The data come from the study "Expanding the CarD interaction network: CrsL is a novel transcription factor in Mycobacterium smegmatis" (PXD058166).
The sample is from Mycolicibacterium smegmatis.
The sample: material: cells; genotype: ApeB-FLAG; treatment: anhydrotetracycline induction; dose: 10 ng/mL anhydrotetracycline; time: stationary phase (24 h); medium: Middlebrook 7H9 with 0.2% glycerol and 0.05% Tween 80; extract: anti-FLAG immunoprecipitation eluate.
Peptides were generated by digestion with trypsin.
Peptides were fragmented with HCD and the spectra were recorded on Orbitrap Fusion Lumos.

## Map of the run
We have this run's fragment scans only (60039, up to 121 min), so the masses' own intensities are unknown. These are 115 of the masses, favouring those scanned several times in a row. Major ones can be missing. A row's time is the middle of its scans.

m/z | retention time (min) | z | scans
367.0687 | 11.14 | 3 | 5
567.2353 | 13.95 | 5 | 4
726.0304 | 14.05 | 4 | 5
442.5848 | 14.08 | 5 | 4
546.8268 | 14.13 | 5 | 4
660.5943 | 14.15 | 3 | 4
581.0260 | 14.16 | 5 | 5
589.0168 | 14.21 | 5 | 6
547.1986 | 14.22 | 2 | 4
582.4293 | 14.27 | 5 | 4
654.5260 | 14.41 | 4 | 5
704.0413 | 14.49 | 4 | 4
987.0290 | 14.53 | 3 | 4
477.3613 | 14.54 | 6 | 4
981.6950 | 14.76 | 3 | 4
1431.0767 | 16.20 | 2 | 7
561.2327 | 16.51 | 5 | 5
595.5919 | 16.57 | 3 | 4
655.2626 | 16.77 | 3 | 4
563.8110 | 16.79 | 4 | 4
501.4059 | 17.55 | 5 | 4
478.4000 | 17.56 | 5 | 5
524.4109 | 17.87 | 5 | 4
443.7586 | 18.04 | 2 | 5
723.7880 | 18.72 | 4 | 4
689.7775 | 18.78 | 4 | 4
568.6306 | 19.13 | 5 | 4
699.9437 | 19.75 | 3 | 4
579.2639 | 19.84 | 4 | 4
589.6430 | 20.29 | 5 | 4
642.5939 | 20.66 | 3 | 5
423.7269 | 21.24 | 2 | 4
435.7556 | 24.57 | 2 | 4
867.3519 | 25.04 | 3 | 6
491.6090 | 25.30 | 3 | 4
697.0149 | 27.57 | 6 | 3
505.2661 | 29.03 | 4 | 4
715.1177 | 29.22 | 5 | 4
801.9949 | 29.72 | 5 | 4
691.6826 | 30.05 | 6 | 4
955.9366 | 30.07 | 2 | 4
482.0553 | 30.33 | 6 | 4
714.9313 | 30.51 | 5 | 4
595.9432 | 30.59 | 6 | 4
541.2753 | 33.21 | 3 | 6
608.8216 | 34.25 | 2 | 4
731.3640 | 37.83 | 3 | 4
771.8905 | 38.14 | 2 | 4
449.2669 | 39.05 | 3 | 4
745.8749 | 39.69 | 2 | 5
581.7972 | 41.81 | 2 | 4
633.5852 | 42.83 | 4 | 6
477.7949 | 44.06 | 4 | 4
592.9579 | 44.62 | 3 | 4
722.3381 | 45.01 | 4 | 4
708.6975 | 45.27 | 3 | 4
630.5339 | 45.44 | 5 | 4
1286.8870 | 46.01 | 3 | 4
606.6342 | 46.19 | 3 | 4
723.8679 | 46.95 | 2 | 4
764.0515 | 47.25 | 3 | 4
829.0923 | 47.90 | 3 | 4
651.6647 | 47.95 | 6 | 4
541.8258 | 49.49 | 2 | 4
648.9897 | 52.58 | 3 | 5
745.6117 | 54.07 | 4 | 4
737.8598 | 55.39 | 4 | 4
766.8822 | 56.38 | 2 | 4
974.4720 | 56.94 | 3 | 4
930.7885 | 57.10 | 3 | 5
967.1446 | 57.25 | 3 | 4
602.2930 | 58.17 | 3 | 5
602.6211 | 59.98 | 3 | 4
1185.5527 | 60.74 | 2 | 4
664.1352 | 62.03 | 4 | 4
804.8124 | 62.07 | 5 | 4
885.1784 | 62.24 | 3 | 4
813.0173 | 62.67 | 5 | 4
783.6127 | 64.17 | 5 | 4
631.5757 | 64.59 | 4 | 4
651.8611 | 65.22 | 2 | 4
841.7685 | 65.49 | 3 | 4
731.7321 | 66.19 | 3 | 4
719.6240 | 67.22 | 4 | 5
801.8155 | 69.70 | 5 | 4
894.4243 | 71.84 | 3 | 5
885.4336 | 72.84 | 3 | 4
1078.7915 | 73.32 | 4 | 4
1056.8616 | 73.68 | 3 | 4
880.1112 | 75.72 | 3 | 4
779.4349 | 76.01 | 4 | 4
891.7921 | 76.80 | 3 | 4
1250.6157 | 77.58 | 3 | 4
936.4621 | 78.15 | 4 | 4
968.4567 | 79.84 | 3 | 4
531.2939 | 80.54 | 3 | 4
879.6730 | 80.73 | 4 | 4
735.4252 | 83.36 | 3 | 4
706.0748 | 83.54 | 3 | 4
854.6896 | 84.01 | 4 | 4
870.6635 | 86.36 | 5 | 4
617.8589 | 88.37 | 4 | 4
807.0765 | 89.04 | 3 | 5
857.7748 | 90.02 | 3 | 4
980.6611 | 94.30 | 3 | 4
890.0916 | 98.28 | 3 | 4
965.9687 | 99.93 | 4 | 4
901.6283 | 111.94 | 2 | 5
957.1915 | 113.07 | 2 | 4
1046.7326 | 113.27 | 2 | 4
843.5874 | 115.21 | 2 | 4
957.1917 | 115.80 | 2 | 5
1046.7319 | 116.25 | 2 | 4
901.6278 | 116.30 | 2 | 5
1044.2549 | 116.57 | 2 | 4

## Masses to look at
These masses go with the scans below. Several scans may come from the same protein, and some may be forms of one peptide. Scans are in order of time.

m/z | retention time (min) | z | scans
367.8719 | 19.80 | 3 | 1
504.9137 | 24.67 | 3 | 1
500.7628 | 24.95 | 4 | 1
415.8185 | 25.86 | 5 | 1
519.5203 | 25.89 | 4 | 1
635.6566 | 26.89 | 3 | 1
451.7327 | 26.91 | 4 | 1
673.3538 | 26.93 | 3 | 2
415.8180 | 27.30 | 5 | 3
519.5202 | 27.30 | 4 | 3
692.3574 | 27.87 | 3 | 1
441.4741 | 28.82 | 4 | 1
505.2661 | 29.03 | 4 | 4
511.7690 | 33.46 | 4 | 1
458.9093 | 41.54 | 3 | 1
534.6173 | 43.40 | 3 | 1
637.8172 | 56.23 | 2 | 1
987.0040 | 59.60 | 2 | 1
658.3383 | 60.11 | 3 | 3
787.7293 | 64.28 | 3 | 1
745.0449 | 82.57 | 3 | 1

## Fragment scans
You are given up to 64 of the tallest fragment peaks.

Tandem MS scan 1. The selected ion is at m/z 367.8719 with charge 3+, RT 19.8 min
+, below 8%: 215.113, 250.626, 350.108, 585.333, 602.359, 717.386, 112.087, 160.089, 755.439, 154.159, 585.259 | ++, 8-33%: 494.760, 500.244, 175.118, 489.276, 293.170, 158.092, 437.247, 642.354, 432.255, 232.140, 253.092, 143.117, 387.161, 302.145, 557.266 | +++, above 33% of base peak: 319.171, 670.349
Putative peptide: LDRDLGISGR (0.99)
Source protein: Probable M18 family aminopeptidase 2 (apeB, I7FLC6)
Fragment assignments:
m/z 112.09: immonium R-NH3
m/z 158.09: y1-NH3
m/z 160.09: y3++
m/z 175.12: y1
m/z 215.11: y2-NH3
m/z 232.14: y2
m/z 250.63: b4++
m/z 293.17: y6-NH3++
m/z 302.15: y3-NH3
m/z 319.17: y3
m/z 387.16: int. DRD
m/z 432.26: y4
m/z 437.25: y8++
m/z 489.28: y5
m/z 494.76: y9++
m/z 500.24: b4
m/z 585.33: y6-NH3
m/z 602.36: y6
m/z 642.35: a6
m/z 670.35: b6
m/z 717.39: y7

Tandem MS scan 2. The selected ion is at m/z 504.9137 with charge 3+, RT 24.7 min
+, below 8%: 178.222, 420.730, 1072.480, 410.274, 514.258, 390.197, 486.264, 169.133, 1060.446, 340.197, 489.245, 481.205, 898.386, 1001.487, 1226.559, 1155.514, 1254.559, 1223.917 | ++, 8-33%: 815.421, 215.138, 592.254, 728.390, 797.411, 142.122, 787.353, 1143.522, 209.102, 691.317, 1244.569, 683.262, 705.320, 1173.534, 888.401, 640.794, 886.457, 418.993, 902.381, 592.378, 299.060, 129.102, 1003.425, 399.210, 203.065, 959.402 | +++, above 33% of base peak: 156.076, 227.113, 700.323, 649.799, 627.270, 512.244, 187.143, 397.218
Putative peptide: LTLRDESADDGIAH (0.99)
Source protein: Probable M18 family aminopeptidase 2 (apeB, I7FLC6)
Fragment assignments:
m/z 156.08: y1
m/z 187.14: a2
m/z 209.10: y2-H2O
m/z 215.14: b2
m/z 227.11: y2
m/z 340.20: y3
m/z 397.22: y4
m/z 399.21: b7-H2O++
m/z 486.26: int. TLRD
m/z 512.24: y5
m/z 514.26: int. LRDE
m/z 627.27: y6
m/z 640.79: y12-H2O++
m/z 649.80: y12++
m/z 691.32: y13-H2O++
m/z 700.32: y13++
m/z 728.39: b6
m/z 797.41: b7-H2O
m/z 815.42: b7
m/z 886.46: b8
m/z 1001.49: b9
m/z 1155.51: b11-H2O
m/z 1173.53: b11

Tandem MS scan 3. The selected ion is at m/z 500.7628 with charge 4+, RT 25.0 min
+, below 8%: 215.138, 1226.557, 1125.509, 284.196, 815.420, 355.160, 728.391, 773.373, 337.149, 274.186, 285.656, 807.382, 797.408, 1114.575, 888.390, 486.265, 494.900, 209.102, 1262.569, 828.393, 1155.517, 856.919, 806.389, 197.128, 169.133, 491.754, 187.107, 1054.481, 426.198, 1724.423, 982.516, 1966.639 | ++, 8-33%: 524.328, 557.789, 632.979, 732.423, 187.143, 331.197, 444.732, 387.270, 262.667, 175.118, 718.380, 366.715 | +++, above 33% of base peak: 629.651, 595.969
Relative to scan 2, this peptide measures about 487.30 Da heavier. The peaks in common include that scan's b2, b6 and b7. Moved by the same mass: scan 2's y6 to 1114.58 (y10 here).
Putative peptide: LTLRDESADD(-18.01)GIAHHLVR (0.70) / LTLRDESAD(-18.01)DGIAHHLVR (0.15)
The fragments leave the site open.
Source protein: Probable M18 family aminopeptidase 2 (apeB, I7FLC6)
Fragment assignments, taking the likeliest candidate:
m/z 175.12: y1
m/z 187.14: a2
m/z 197.13: b2-H2O
m/z 209.10: int. AH
m/z 215.14: b2
m/z 262.67: y4++
m/z 274.19: y2
m/z 331.20: y5++
m/z 366.72: y6++
m/z 387.27: y3
m/z 486.27: int. TLRD
m/z 524.33: y4
m/z 557.79: y10++
m/z 595.97: y16+++
m/z 629.65: y17+++
m/z 728.39: b6
m/z 732.42: y6
m/z 797.41: b7-H2O
m/z 807.38: b15++
m/z 815.42: b7
m/z 828.39: y15-NH3++
m/z 982.52: y9-NH3
m/z 1114.58: y10
m/z 1155.52: b11

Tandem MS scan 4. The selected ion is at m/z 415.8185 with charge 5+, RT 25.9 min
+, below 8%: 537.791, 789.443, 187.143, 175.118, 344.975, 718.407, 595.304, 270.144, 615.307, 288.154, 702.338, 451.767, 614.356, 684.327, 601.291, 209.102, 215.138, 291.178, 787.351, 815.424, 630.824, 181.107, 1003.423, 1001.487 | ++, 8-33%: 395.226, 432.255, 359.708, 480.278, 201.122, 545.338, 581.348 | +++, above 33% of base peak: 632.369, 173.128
Compared with scan 2, the neutral mass is about 562.34 Da heavier. Shared peaks include scan 2's b2, b7 and b9. Moved by the same mass: that scan's y1 to 718.41 (y5 here), y2 to 789.44 (y6 here).
Putative peptide: LTLRDESADDGIAHH(+57.02)LVR (0.70)
Source protein: Probable M18 family aminopeptidase 2 (apeB, I7FLC6), if the peptide is right
Fragment assignments:
m/z 175.12: y1
m/z 187.14: a2
m/z 215.14: b2
m/z 291.18: y4++
m/z 359.71: y5++
m/z 395.23: y6++
m/z 451.77: y7++
m/z 480.28: y8++
m/z 537.79: y9++
m/z 581.35: y4
m/z 595.30: y10++
m/z 601.29: b16+++
m/z 630.82: y11++
m/z 718.41: y5
m/z 789.44: y6
m/z 815.42: b7
m/z 1001.49: b9

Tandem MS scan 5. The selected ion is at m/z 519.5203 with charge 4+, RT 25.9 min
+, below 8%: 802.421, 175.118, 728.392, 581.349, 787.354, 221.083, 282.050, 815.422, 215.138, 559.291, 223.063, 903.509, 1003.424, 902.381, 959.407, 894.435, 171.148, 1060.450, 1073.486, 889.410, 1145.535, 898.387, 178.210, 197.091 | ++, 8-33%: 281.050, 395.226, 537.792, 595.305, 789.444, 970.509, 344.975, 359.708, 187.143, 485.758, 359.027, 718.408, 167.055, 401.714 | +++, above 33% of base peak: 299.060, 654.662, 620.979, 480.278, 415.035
Against scan 2, this peptide measures about 562.33 Da heavier. Recurring here: scan 2's b2, b6 and b7. Moved by the same mass: scan 2's y1 to 718.41 (y5 here), y2 to 789.44 (y6 here).
Putative peptide: LTLRDESADDGIAHH(+57.02)LVR (0.70)
Source protein: Probable M18 family aminopeptidase 2 (apeB, I7FLC6), if the peptide is right
Fragment assignments:
m/z 175.12: y1
m/z 187.14: a2
m/z 215.14: b2
m/z 359.71: y5++
m/z 395.23: y6++
m/z 480.28: y8++
m/z 537.79: y9++
m/z 581.35: y4
m/z 595.31: y10++
m/z 620.98: y16+++
m/z 654.66: y17+++
m/z 718.41: y5
m/z 728.39: b6
m/z 789.44: y6
m/z 815.42: b7

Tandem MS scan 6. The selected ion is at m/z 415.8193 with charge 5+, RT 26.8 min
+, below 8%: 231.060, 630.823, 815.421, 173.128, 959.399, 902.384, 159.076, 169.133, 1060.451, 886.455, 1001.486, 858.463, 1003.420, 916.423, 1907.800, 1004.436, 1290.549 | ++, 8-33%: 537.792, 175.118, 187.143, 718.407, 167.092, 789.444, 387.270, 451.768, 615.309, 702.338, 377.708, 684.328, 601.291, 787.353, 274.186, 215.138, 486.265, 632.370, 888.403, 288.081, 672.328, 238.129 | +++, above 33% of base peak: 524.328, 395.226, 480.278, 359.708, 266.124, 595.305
Relative to scan 2, the neutral mass is about 562.34 Da heavier. The peaks in common include that scan's b2, b7, b8 and b9. Moved by the same mass: scan 2's y1 to 718.41 (y5 here), y2 to 789.44 (y6 here).
Putative peptide: LTLRDESADDGIAH(+57.02)HLVR (0.85)
Source protein: Probable M18 family aminopeptidase 2 (apeB, I7FLC6)
Fragment assignments:
m/z 159.08: int. SA
m/z 175.12: y1
m/z 187.14: a2
m/z 215.14: b2
m/z 231.06: int. DD
m/z 238.13: int. AH(+57.02)-CO
m/z 266.12: int. AH(+57.02)
m/z 274.19: y2
m/z 288.08: int. DDG
m/z 359.71: y5++
m/z 387.27: y3
m/z 395.23: y6++
m/z 451.77: y7++
m/z 480.28: y8++
m/z 486.27: int. TLRD
m/z 524.33: y4
m/z 537.79: y9++
m/z 595.31: y10++
m/z 601.29: b16+++
m/z 630.82: y11++
m/z 718.41: y5
m/z 789.44: y6
m/z 815.42: b7
m/z 858.46: a8
m/z 886.46: b8
m/z 1001.49: b9

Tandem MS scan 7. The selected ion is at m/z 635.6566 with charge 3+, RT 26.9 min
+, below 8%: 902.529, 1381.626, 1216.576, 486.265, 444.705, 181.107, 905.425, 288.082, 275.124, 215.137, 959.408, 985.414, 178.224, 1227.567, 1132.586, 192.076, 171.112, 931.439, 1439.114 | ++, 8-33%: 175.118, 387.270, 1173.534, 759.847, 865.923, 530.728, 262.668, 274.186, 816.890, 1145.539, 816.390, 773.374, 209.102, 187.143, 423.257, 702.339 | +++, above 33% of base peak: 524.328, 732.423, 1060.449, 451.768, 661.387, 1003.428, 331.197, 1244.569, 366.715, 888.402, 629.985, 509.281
Relative to scan 6, this peptide measures about 170.11 Da lighter. Shared peaks include scan 6's y1, y2, y3 and y4. Moved by the same mass, divided by the ion's charge: that scan's y7++ to 366.72 (y6++ here).
Putative peptide: TLRDESADDGIAHHLVR (0.99)
Source protein: Probable M18 family aminopeptidase 2 (apeB, I7FLC6)
Fragment assignments:
m/z 171.11: int. GI
m/z 175.12: y1
m/z 181.11: int. AH-CO
m/z 187.14: a2
m/z 209.10: int. AH
m/z 215.14: b2
m/z 262.67: y4++
m/z 274.19: y2
m/z 275.12: int. HH
m/z 288.08: int. DDG
m/z 331.20: y5++
m/z 366.72: y6++
m/z 387.27: y3
m/z 423.26: y7++
m/z 444.71: b8++
m/z 451.77: y8++
m/z 486.27: b4
m/z 509.28: y9++
m/z 524.33: y4
m/z 530.73: b10++
m/z 629.99: p-NH3+++
m/z 661.39: y5
m/z 702.34: b6
m/z 732.42: y6
m/z 759.85: b14++
m/z 773.37: b7
m/z 816.39: b15++
m/z 816.89: b15++ isotope
m/z 865.92: b16++
m/z 888.40: b8
m/z 902.53: y8
m/z 985.41: b9-H2O
m/z 1003.43: b9
m/z 1060.45: b10
m/z 1132.59: y10
m/z 1145.54: a11
m/z 1173.53: b11
m/z 1216.58: a12
m/z 1244.57: b12
m/z 1381.63: b13

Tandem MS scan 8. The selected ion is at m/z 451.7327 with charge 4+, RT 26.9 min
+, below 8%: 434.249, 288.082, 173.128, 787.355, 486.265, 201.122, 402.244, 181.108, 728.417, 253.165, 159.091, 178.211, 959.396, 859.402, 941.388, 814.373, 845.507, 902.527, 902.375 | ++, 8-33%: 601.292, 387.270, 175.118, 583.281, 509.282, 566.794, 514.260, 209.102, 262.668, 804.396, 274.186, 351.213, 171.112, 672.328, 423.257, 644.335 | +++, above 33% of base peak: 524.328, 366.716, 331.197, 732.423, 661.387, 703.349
Against scan 7, the neutral mass is about 101.05 Da lighter. Recurring here: scan 7's y4++, y5, y5++, y6, y6++, y7++, y8 and y9++. Moved by the same mass: that scan's b6 to 601.29 (b5 here), b7 to 672.33 (b6 here), b8 to 787.36 (b7 here), b9 to 902.38 (b8 here), b10 to 959.40 (b9 here).
Putative peptide: LRDESADDGIAHHLVR (0.99)
Source protein: Probable M18 family aminopeptidase 2 (apeB, I7FLC6)
Fragment assignments:
m/z 171.11: int. GI
m/z 175.12: y1
m/z 181.11: int. AH-CO
m/z 209.10: int. AH
m/z 253.17: b2-NH3
m/z 262.67: y4++
m/z 274.19: y2
m/z 288.08: int. DDG
m/z 331.20: y5++
m/z 366.72: y6++
m/z 387.27: y3
m/z 423.26: y7++
m/z 486.27: a4
m/z 509.28: y9++
m/z 514.26: b4
m/z 524.33: y4
m/z 566.79: y10++
m/z 583.28: b5-H2O
m/z 601.29: b5
m/z 644.34: a6
m/z 661.39: y5
m/z 672.33: b6
m/z 732.42: y6
m/z 787.36: b7
m/z 845.51: y7
m/z 902.38: b8
m/z 902.53: y8
m/z 941.39: b9-H2O
m/z 959.40: b9

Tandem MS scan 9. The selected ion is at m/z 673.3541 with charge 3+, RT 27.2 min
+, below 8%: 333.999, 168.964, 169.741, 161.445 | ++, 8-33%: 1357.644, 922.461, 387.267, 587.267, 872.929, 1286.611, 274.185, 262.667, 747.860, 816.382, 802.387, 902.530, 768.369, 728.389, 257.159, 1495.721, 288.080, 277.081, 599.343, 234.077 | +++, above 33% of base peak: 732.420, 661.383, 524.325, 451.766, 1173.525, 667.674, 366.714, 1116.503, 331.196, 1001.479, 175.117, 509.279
Against scan 6, the neutral mass is about 57.02 Da lighter. Shared peaks include that scan's b9, y1, y2, y3 and y4. Moved by the same mass, divided by the ion's charge: that scan's y5 to 661.38, y5++ to 331.20, y6 to 732.42, y6++ to 366.71, y8++ to 451.77.
Putative peptide: LTLRDESADDGIAHHLVR (0.99)
Source protein: Probable M18 family aminopeptidase 2 (apeB, I7FLC6)
Fragment assignments:
m/z 175.12: y1
m/z 257.16: y2-NH3
m/z 262.67: y4++
m/z 274.19: y2
m/z 288.08: int. DDG
m/z 331.20: y5++
m/z 366.71: y6++
m/z 387.27: y3
m/z 451.77: y8++
m/z 509.28: y9++
m/z 524.33: y4
m/z 587.27: b11++
m/z 599.34: b5
m/z 661.38: y5
m/z 667.67: p-NH3+++
m/z 728.39: b6
m/z 732.42: y6
m/z 747.86: b14++
m/z 816.38: b15++
m/z 872.93: b16++
m/z 902.53: y8
m/z 922.46: b17++
m/z 1001.48: b9
m/z 1116.50: b10
m/z 1173.53: b11
m/z 1286.61: b12
m/z 1357.64: b13

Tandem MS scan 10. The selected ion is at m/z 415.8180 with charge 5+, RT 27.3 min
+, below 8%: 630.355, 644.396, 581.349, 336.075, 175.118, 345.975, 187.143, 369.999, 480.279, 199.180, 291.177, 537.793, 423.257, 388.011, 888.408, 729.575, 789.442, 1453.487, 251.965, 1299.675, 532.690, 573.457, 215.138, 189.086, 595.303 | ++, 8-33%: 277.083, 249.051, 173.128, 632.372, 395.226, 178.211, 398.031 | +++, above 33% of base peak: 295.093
Putative peptide: LTLRDESADDGIAHH(+57.02)LVR (0.40)
Source protein: Probable M18 family aminopeptidase 2 (apeB, I7FLC6), if the peptide is right
Fragment assignments:
m/z 175.12: y1
m/z 187.14: a2
m/z 215.14: b2
m/z 291.18: y4++
m/z 395.23: y6++
m/z 480.28: y8++
m/z 537.79: y9++
m/z 581.35: y4
m/z 595.30: y10++
m/z 789.44: y6

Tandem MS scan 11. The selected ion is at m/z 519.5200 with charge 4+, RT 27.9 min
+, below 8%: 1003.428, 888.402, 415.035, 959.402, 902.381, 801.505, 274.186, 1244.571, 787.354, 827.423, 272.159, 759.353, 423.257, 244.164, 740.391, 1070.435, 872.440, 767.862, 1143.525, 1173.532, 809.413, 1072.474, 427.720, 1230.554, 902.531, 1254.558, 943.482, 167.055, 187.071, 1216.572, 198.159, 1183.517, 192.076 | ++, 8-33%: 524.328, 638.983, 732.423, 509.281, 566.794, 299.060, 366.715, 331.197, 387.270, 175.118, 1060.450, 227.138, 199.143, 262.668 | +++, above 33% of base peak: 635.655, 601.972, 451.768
Same neutral mass as scan 6, in a different charge state. A modification may sit on another residue here, which would move the fragments between the two sites. Shared peaks include that scan's y1, y2, y3 and y4.
Putative peptide: (+57.02)-LTLRDESADDGIAHHLVR (0.85)
Source protein: Probable M18 family aminopeptidase 2 (apeB, I7FLC6)
Fragment assignments:
m/z 175.12: y1
m/z 187.07: int. AD
m/z 244.16: a2
m/z 262.67: y4++
m/z 272.16: b2
m/z 274.19: y2
m/z 331.20: y5++
m/z 366.72: y6++
m/z 387.27: y3
m/z 423.26: y7++
m/z 427.72: b7-H2O++
m/z 451.77: y8++
m/z 509.28: y9++
m/z 524.33: y4
m/z 566.79: y10++
m/z 601.97: y16+++
m/z 635.66: y17+++
m/z 732.42: y6
m/z 759.35: y14-NH3++
m/z 767.86: y14++
m/z 872.44: b7
m/z 902.53: y8
m/z 943.48: b8
m/z 1173.53: b10
m/z 1230.55: b11

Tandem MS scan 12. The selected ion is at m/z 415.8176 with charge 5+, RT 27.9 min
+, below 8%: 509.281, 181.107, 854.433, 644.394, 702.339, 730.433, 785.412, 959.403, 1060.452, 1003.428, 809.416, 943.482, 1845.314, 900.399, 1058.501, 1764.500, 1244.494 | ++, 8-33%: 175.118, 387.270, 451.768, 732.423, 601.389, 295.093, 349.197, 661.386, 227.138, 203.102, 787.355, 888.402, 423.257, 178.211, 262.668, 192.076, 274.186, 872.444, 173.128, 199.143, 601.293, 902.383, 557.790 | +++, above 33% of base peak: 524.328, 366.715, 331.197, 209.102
Same neutral mass as scan 11, in a different charge state and at about the same time. Recurring here: that scan's y4, y4++, y5++, y6, y6++, y7++, y8++ and y9++.
Putative peptide: (+57.02)-LTLRDESADDGIAHHLVR (0.60) / LTLRDE(+57.02)SADDGIAHHLVR (0.05)
The fragments leave the site open.
Source protein: Probable M18 family aminopeptidase 2 (apeB, I7FLC6), if the peptide is right
Fragment assignments, taking the likeliest candidate:
m/z 175.12: y1
m/z 181.11: int. AH-CO
m/z 209.10: int. AH
m/z 262.67: y4++
m/z 274.19: y2
m/z 331.20: y5++
m/z 366.72: y6++
m/z 387.27: y3
m/z 423.26: y7++
m/z 451.77: y8++
m/z 509.28: y9++
m/z 524.33: y4
m/z 557.79: y10-H2O++
m/z 601.29: b16+++
m/z 661.39: y5
m/z 732.42: y6
m/z 785.41: b6
m/z 854.43: b7-H2O
m/z 872.44: b7
m/z 943.48: b8
m/z 1058.50: b9

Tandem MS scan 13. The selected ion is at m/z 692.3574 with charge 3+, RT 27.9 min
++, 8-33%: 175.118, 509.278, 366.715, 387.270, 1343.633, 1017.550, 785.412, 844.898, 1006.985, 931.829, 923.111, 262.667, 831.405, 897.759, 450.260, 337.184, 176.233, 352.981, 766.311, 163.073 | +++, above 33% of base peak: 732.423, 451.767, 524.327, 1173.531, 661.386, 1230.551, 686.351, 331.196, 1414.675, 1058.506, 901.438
Putative peptide: (+57.02)-LTLRDESADDGIAHHLVR (0.50) / LTLRDE(+57.02)SADDGIAHHLVR (0.10)
The fragments leave the site open.
Source protein: Probable M18 family aminopeptidase 2 (apeB, I7FLC6), if the peptide is right
Fragment assignments, taking the likeliest candidate:
m/z 175.12: y1
m/z 262.67: y4++
m/z 331.20: y5++
m/z 366.72: y6++
m/z 387.27: y3
m/z 451.77: y8++
m/z 509.28: y9++
m/z 524.33: y4
m/z 661.39: y5
m/z 686.35: p-H2O+++
m/z 732.42: y6
m/z 785.41: b6
m/z 844.90: b15++
m/z 901.44: b16++
m/z 1017.55: y9
m/z 1058.51: b9
m/z 1173.53: b10
m/z 1230.55: b11
m/z 1343.63: b12
m/z 1414.68: b13

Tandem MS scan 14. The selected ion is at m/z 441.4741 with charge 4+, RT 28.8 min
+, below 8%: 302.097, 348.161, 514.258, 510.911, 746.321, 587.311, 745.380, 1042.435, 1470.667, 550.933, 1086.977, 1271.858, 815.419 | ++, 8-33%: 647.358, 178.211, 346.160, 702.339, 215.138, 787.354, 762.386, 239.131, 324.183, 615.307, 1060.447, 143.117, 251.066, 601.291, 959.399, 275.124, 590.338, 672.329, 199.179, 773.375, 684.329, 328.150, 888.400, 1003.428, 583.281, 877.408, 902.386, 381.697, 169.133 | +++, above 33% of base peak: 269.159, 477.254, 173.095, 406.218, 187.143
Compared with scan 2, the neutral mass is about 250.15 Da heavier. The peaks in common include that scan's b2 and b7. Shifted by that mass: that scan's y1 to 406.22 (y3 here), y2 to 477.25 (y4 here), y3 to 590.34 (y5 here), y4 to 647.36 (y6 here), y5 to 762.39 (y7 here).
Putative peptide: LTLRDESADDGIAHHL (0.99)
Source protein: Probable M18 family aminopeptidase 2 (apeB, I7FLC6)
Fragment assignments:
m/z 187.14: a2
m/z 215.14: b2
m/z 239.13: y4++
m/z 269.16: y2
m/z 275.12: int. HH
m/z 302.10: int. ADD
m/z 324.18: y6++
m/z 346.16: int. AHH
m/z 381.70: y7++
m/z 406.22: y3
m/z 477.25: y4
m/z 514.26: int. LRDE
m/z 590.34: y5
m/z 647.36: y6
m/z 762.39: y7
m/z 815.42: b7
m/z 877.41: y8

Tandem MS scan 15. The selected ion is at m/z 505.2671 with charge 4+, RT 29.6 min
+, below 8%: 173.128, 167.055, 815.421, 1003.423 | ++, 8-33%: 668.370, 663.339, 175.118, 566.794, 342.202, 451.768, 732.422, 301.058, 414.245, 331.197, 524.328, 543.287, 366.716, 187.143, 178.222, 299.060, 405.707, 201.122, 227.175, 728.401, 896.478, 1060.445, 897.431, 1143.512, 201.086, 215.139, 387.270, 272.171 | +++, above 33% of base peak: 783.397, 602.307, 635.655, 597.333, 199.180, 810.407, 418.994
Same neutral mass as scan 9, in a different charge state, but 2 min later. The peaks in common include that scan's y1, y3, y4, y5++, y6, y6++ and y8++.
Putative peptide: LTLRDESADDGIAHHLVR (0.99)
Source protein: Probable M18 family aminopeptidase 2 (apeB, I7FLC6)
Fragment assignments:
m/z 175.12: y1
m/z 187.14: a2
m/z 215.14: b2
m/z 331.20: y5++
m/z 366.72: y6++
m/z 387.27: y3
m/z 451.77: y8++
m/z 524.33: y4
m/z 566.79: y10++
m/z 602.31: y11++
m/z 635.66: y17+++
m/z 732.42: y6
m/z 815.42: b7
Looks chimeric with: LLDAPVEPR, 2+, precursor 505.29. Ions: b2 227.18, y2 272.17, b3 342.20, y5 597.33, y6 668.37, y7 783.40, y8 896.48

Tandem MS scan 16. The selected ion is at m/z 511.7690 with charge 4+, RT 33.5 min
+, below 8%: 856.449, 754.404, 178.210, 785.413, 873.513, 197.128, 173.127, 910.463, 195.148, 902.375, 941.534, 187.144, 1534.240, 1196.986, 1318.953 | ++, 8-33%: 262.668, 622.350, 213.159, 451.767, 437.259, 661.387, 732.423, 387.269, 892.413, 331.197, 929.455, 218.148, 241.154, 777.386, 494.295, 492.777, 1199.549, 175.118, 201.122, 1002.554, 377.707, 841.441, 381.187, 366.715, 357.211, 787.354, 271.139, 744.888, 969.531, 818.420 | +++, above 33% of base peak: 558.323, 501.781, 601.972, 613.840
Compared with scan 9, this peptide measures about 26.01 Da heavier. The peaks in common include that scan's y1, y3, y4++, y5, y5++, y6, y6++ and y8++. Shifted by that mass: scan 9's b6 to 754.40, b11 to 1199.55.
Putative peptide: (+26.02)-LTLRDESADDGIAHHLVR (0.75)
Source protein: Probable M18 family aminopeptidase 2 (apeB, I7FLC6), if the peptide is right
Fragment assignments:
m/z 175.12: y1
m/z 213.16: a2
m/z 241.15: b2
m/z 262.67: y4++
m/z 331.20: y5++
m/z 366.72: y6++
m/z 377.71: b6++
m/z 387.27: y3
m/z 451.77: y8++
m/z 601.97: y16+++
m/z 661.39: y5
m/z 732.42: y6
m/z 754.40: b6
m/z 841.44: b7
m/z 1199.55: b11

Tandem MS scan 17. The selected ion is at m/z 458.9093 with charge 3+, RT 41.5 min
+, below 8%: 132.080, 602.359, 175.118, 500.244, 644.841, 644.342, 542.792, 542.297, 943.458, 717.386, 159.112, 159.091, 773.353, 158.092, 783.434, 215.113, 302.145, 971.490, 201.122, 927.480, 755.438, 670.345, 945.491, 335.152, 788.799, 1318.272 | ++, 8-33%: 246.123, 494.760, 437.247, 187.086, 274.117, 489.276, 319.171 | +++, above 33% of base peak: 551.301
Relative to scan 1, this peptide measures about 273.11 Da heavier. Recurring here: that scan's y1, y3, y5, y6, y7, y8++ and y9++. Shifted by that mass: that scan's b4 to 773.35 (b6 here), b6 to 943.46 (b8 here).
Putative peptide: SWLDRDLGISGR (0.99)
Source protein: Probable M18 family aminopeptidase 2 (apeB, I7FLC6)
Fragment assignments:
m/z 158.09: y1-NH3
m/z 159.09: immonium W
m/z 175.12: y1
m/z 201.12: int. IS
m/z 215.11: y2-NH3
m/z 246.12: a2
m/z 274.12: b2
m/z 302.15: y3-NH3
m/z 319.17: y3
m/z 437.25: y8++
m/z 489.28: y5
m/z 494.76: y9++
m/z 500.24: int. LDRD
m/z 542.30: y10-H2O++
m/z 542.79: y10-NH3++
m/z 551.30: y10++
m/z 602.36: y6
m/z 644.34: y11++
m/z 644.84: y11++ isotope
m/z 717.39: y7
m/z 773.35: b6
m/z 943.46: b8
m/z 971.49: y9-NH3

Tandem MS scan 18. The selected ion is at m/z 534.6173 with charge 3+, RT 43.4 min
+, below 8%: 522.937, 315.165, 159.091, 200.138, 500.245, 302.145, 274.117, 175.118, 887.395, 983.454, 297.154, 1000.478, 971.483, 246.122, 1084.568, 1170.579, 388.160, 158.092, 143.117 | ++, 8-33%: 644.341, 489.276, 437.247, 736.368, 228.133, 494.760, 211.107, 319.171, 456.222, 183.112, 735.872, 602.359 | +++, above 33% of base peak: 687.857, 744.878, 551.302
Against scan 17, the neutral mass is about 227.12 Da heavier. Recurring here: that scan's y1, y3, y5, y6, y8++, y9++, y10++ and y11++. Shifted by that mass: that scan's b6 to 1000.48 (b8 here), b8 to 1170.58 (b10 here).
Putative peptide: LNSWLDRDLGISGR (0.99)
Source protein: Probable M18 family aminopeptidase 2 (apeB, I7FLC6)
Fragment assignments:
m/z 158.09: y1-NH3
m/z 159.09: immonium W
m/z 175.12: y1
m/z 200.14: a2
m/z 211.11: b2-NH3
m/z 228.13: b2
m/z 246.12: int. SW-CO
m/z 274.12: int. SW
m/z 297.15: b3-H2O
m/z 302.15: y3-NH3
m/z 315.17: b3
m/z 319.17: y3
m/z 388.16: int. NSW
m/z 437.25: y8++
m/z 489.28: y5
m/z 494.76: y9++
m/z 500.25: int. LDRD
m/z 551.30: y10++
m/z 602.36: y6
m/z 644.34: y11++
m/z 687.86: y12++
m/z 735.87: y13-H2O++
m/z 736.37: y13-NH3++
m/z 744.88: y13++
m/z 971.48: y9-NH3
m/z 983.45: b8-NH3
m/z 1000.48: b8
m/z 1084.57: y10-NH3
m/z 1170.58: b10

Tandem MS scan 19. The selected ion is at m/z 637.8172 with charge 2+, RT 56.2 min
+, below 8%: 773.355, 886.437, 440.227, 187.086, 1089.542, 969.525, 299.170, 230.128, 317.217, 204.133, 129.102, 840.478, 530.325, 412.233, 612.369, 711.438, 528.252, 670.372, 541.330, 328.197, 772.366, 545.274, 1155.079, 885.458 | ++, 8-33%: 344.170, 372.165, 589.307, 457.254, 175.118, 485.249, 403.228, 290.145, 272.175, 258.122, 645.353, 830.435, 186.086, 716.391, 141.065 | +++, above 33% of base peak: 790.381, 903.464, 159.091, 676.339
Putative peptide: GGAWLNSWLDR (0.99)
Source protein: Probable M18 family aminopeptidase 2 (apeB, I7FLC6)
Fragment assignments:
m/z 159.09: immonium W
m/z 175.12: y1
m/z 186.09: b3
m/z 230.13: int. AW-CO
m/z 258.12: int. AW
m/z 290.15: y2
m/z 344.17: a4
m/z 372.17: b4
m/z 403.23: y3
m/z 457.25: a5
m/z 485.25: b5
m/z 545.27: y8++
m/z 589.31: y4
m/z 676.34: y5
m/z 772.37: y6-H2O
m/z 773.36: y6-NH3
m/z 790.38: y6
m/z 885.46: y7-H2O
m/z 886.44: y7-NH3
m/z 903.46: y7
m/z 1089.54: y8

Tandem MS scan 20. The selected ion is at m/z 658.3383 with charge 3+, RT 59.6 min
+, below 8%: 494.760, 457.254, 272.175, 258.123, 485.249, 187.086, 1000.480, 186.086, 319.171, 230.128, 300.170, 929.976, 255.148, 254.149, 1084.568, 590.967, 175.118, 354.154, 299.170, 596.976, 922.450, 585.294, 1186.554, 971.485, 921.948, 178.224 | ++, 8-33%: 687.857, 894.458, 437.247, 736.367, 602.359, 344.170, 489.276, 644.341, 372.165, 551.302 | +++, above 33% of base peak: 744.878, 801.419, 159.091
Relative to scan 18, the neutral mass is about 371.16 Da heavier. Shared peaks include that scan's y5, y6, y8++, y9++, y10++, y11++, y12++ and y13++.
Putative peptide: GGAWLNSWLDRDLGISGR (0.99)
Source protein: Probable M18 family aminopeptidase 2 (apeB, I7FLC6)
Fragment assignments:
m/z 159.09: immonium W
m/z 175.12: y1
m/z 186.09: b3
m/z 230.13: int. AW-CO
m/z 258.12: int. AW
m/z 272.18: int. WL-CO
m/z 300.17: int. WL
m/z 319.17: y3
m/z 344.17: a4
m/z 354.15: b4-H2O
m/z 372.17: b4
m/z 437.25: y8++
m/z 457.25: a5
m/z 485.25: b5
m/z 489.28: y5
m/z 494.76: y9++
m/z 551.30: y10++
m/z 602.36: y6
m/z 644.34: y11++
m/z 687.86: y12++
m/z 736.37: y13-NH3++
m/z 744.88: y13++
m/z 801.42: y14++
m/z 894.46: y15++
m/z 929.98: y16++
m/z 971.49: y9-NH3
m/z 1084.57: y10-NH3

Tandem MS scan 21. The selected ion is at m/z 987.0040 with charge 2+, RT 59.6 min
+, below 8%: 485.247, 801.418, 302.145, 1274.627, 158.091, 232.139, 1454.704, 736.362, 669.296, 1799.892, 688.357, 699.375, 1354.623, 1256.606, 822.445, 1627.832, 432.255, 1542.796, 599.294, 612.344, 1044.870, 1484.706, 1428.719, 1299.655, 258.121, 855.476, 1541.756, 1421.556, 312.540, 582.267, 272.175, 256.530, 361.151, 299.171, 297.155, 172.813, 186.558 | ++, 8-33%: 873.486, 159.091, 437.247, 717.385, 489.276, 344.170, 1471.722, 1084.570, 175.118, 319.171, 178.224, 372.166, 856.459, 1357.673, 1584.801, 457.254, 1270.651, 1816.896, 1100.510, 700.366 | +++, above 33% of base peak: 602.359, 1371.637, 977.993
Same neutral mass as scan 20, at another charge and at about the same time. Recurring here: that scan's b4, b5, y1, y3, y5, y6 and y14++.
Putative peptide: GGAWLNSWLDRDLGISGR (0.99)
Source protein: Probable M18 family aminopeptidase 2 (apeB, I7FLC6)
Fragment assignments:
m/z 158.09: a3
m/z 159.09: immonium W
m/z 175.12: y1
m/z 232.14: y2
m/z 258.12: int. AW
m/z 302.15: y3-NH3
m/z 319.17: y3
m/z 344.17: a4
m/z 372.17: b4
m/z 432.26: y4
m/z 457.25: a5
m/z 485.25: b5
m/z 489.28: y5
m/z 582.27: b6-NH3
m/z 599.29: b6
m/z 602.36: y6
m/z 669.30: b7-NH3
m/z 699.38: y7-H2O
m/z 700.37: y7-NH3
m/z 717.39: y7
m/z 736.36: y13-NH3++
m/z 801.42: y14++
m/z 855.48: y8-H2O
m/z 856.46: y8-NH3
m/z 873.49: y8
m/z 977.99: p-H2O++
m/z 1084.57: y10-NH3
m/z 1100.51: b10
m/z 1256.61: b11
m/z 1270.65: y11-NH3
m/z 1354.62: b12-NH3
m/z 1357.67: y12-NH3
m/z 1371.64: b12
m/z 1471.72: y13-NH3
m/z 1541.76: b14
m/z 1584.80: y14-NH3

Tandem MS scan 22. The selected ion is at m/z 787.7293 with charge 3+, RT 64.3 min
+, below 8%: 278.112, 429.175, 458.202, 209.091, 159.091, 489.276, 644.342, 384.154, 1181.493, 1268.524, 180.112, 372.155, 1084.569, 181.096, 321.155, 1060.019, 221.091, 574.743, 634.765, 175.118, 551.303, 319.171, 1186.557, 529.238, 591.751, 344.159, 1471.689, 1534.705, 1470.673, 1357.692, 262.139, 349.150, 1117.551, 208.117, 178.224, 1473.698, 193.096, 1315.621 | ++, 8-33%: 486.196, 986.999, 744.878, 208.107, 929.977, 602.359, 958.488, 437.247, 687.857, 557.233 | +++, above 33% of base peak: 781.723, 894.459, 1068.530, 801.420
Compared with scan 21, the neutral mass is about 388.17 Da heavier. Recurring here: that scan's y1, y3, y5, y6 and y14++.
Putative peptide: QPYGGAWLNSWLDRDLGISGR (0.99)
Source protein: Probable M18 family aminopeptidase 2 (apeB, I7FLC6)
Fragment assignments:
m/z 159.09: immonium W
m/z 175.12: y1
m/z 193.10: int. YG-CO
m/z 208.11: b2-H2O
m/z 208.12: y4-NH3++
m/z 209.09: b2-NH3
m/z 221.09: int. YG
m/z 278.11: int. YGG
m/z 319.17: y3
m/z 349.15: int. YGGA
m/z 372.16: b3-NH3
m/z 429.18: b4-NH3
m/z 437.25: y8++
m/z 486.20: b5-NH3
m/z 489.28: y5
m/z 551.30: y10++
m/z 557.23: b6-NH3
m/z 602.36: y6
m/z 644.34: y11++
m/z 687.86: y12++
m/z 744.88: y13++
m/z 781.72: p-H2O+++
m/z 801.42: y14++
m/z 894.46: y15++
m/z 929.98: y16++
m/z 958.49: y17++
m/z 987.00: y18++
m/z 1060.02: y19-NH3++
m/z 1068.53: y19++
m/z 1084.57: y10-NH3
m/z 1357.69: y12-NH3
m/z 1470.67: b13-H2O

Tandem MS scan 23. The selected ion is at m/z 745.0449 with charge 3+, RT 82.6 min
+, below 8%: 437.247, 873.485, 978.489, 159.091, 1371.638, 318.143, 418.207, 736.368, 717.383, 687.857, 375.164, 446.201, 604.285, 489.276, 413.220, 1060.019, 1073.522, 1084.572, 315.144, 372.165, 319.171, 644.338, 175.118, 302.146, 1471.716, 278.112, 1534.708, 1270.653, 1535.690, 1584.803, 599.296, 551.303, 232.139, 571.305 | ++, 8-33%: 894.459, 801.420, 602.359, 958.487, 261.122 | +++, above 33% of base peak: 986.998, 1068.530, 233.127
Compared with scan 22, the neutral mass is about 128.05 Da lighter. Shared peaks include that scan's y10++, y11++, y12++, y14++, y15++, y17++, y18++ and y19++.
Putative peptide: PYGGAWLNSWLDRDLGISGR (0.99)
Source protein: Probable M18 family aminopeptidase 2 (apeB, I7FLC6)
Fragment assignments:
m/z 159.09: immonium W
m/z 175.12: y1
m/z 232.14: y2
m/z 233.13: a2
m/z 261.12: b2
m/z 278.11: int. YGG
m/z 302.15: y3-NH3
m/z 315.14: int. GAW
m/z 318.14: b3
m/z 319.17: y3
m/z 372.17: int. GGAW
m/z 375.16: b4
m/z 418.21: a5
m/z 437.25: y8++
m/z 446.20: b5
m/z 489.28: y5
m/z 551.30: y10++
m/z 602.36: y6
m/z 644.34: y11++
m/z 687.86: y12++
m/z 717.38: y7
m/z 736.37: y13-NH3++
m/z 801.42: y14++
m/z 873.49: y8
m/z 894.46: y15++
m/z 958.49: y17++
m/z 978.49: y18-NH3++
m/z 987.00: y18++
m/z 1060.02: y19-NH3++
m/z 1068.53: y19++
m/z 1084.57: y10-NH3
m/z 1270.65: y11-NH3
m/z 1471.72: y13-NH3
m/z 1584.80: y14-NH3

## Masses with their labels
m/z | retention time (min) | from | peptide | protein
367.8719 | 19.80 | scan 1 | LDRDLGISGR | apeB
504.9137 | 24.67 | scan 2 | LTLRDESADDGIAH | apeB
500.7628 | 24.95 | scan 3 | LTLRDESADD(-18.01)GIAHHLVR (site uncertain) | apeB
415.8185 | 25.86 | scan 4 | LTLRDESADDGIAHH(+57.02)LVR (uncertain) | apeB, if the peptide is right
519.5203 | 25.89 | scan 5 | LTLRDESADDGIAHH(+57.02)LVR (uncertain) | apeB, if the peptide is right
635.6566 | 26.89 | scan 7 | TLRDESADDGIAHHLVR | apeB
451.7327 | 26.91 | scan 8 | LRDESADDGIAHHLVR | apeB
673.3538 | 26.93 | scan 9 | LTLRDESADDGIAHHLVR | apeB
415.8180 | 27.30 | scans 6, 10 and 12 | LTLRDESADDGIAH(+57.02)HLVR | apeB
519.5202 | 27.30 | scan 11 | (+57.02)-LTLRDESADDGIAHHLVR | apeB
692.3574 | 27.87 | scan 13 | (+57.02)-LTLRDESADDGIAHHLVR (only a guess) | apeB, if the peptide is right
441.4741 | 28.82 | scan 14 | LTLRDESADDGIAHHL | apeB
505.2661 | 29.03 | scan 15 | LTLRDESADDGIAHHLVR | apeB
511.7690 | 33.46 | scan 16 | (+26.02)-LTLRDESADDGIAHHLVR (uncertain) | apeB, if the peptide is right
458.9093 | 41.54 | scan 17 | SWLDRDLGISGR | apeB
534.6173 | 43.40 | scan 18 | LNSWLDRDLGISGR | apeB
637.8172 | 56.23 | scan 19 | GGAWLNSWLDR | apeB
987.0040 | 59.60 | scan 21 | GGAWLNSWLDRDLGISGR | apeB
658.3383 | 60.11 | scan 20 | GGAWLNSWLDRDLGISGR | apeB
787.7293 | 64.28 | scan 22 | QPYGGAWLNSWLDRDLGISGR | apeB
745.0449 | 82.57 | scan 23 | PYGGAWLNSWLDRDLGISGR | apeB

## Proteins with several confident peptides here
- Scans 1, 2, 3, 6, 7, 8, 9, 11, 14, 15, 17, 18, 19, 20, 21, 22 and 23: 12 peptides of Probable M18 family aminopeptidase 2 (apeB, I7FLC6). These scans cover residues 101-139 of its 421 residues. Scans 4, 5, 10, 12, 13 and 16 may belong here too.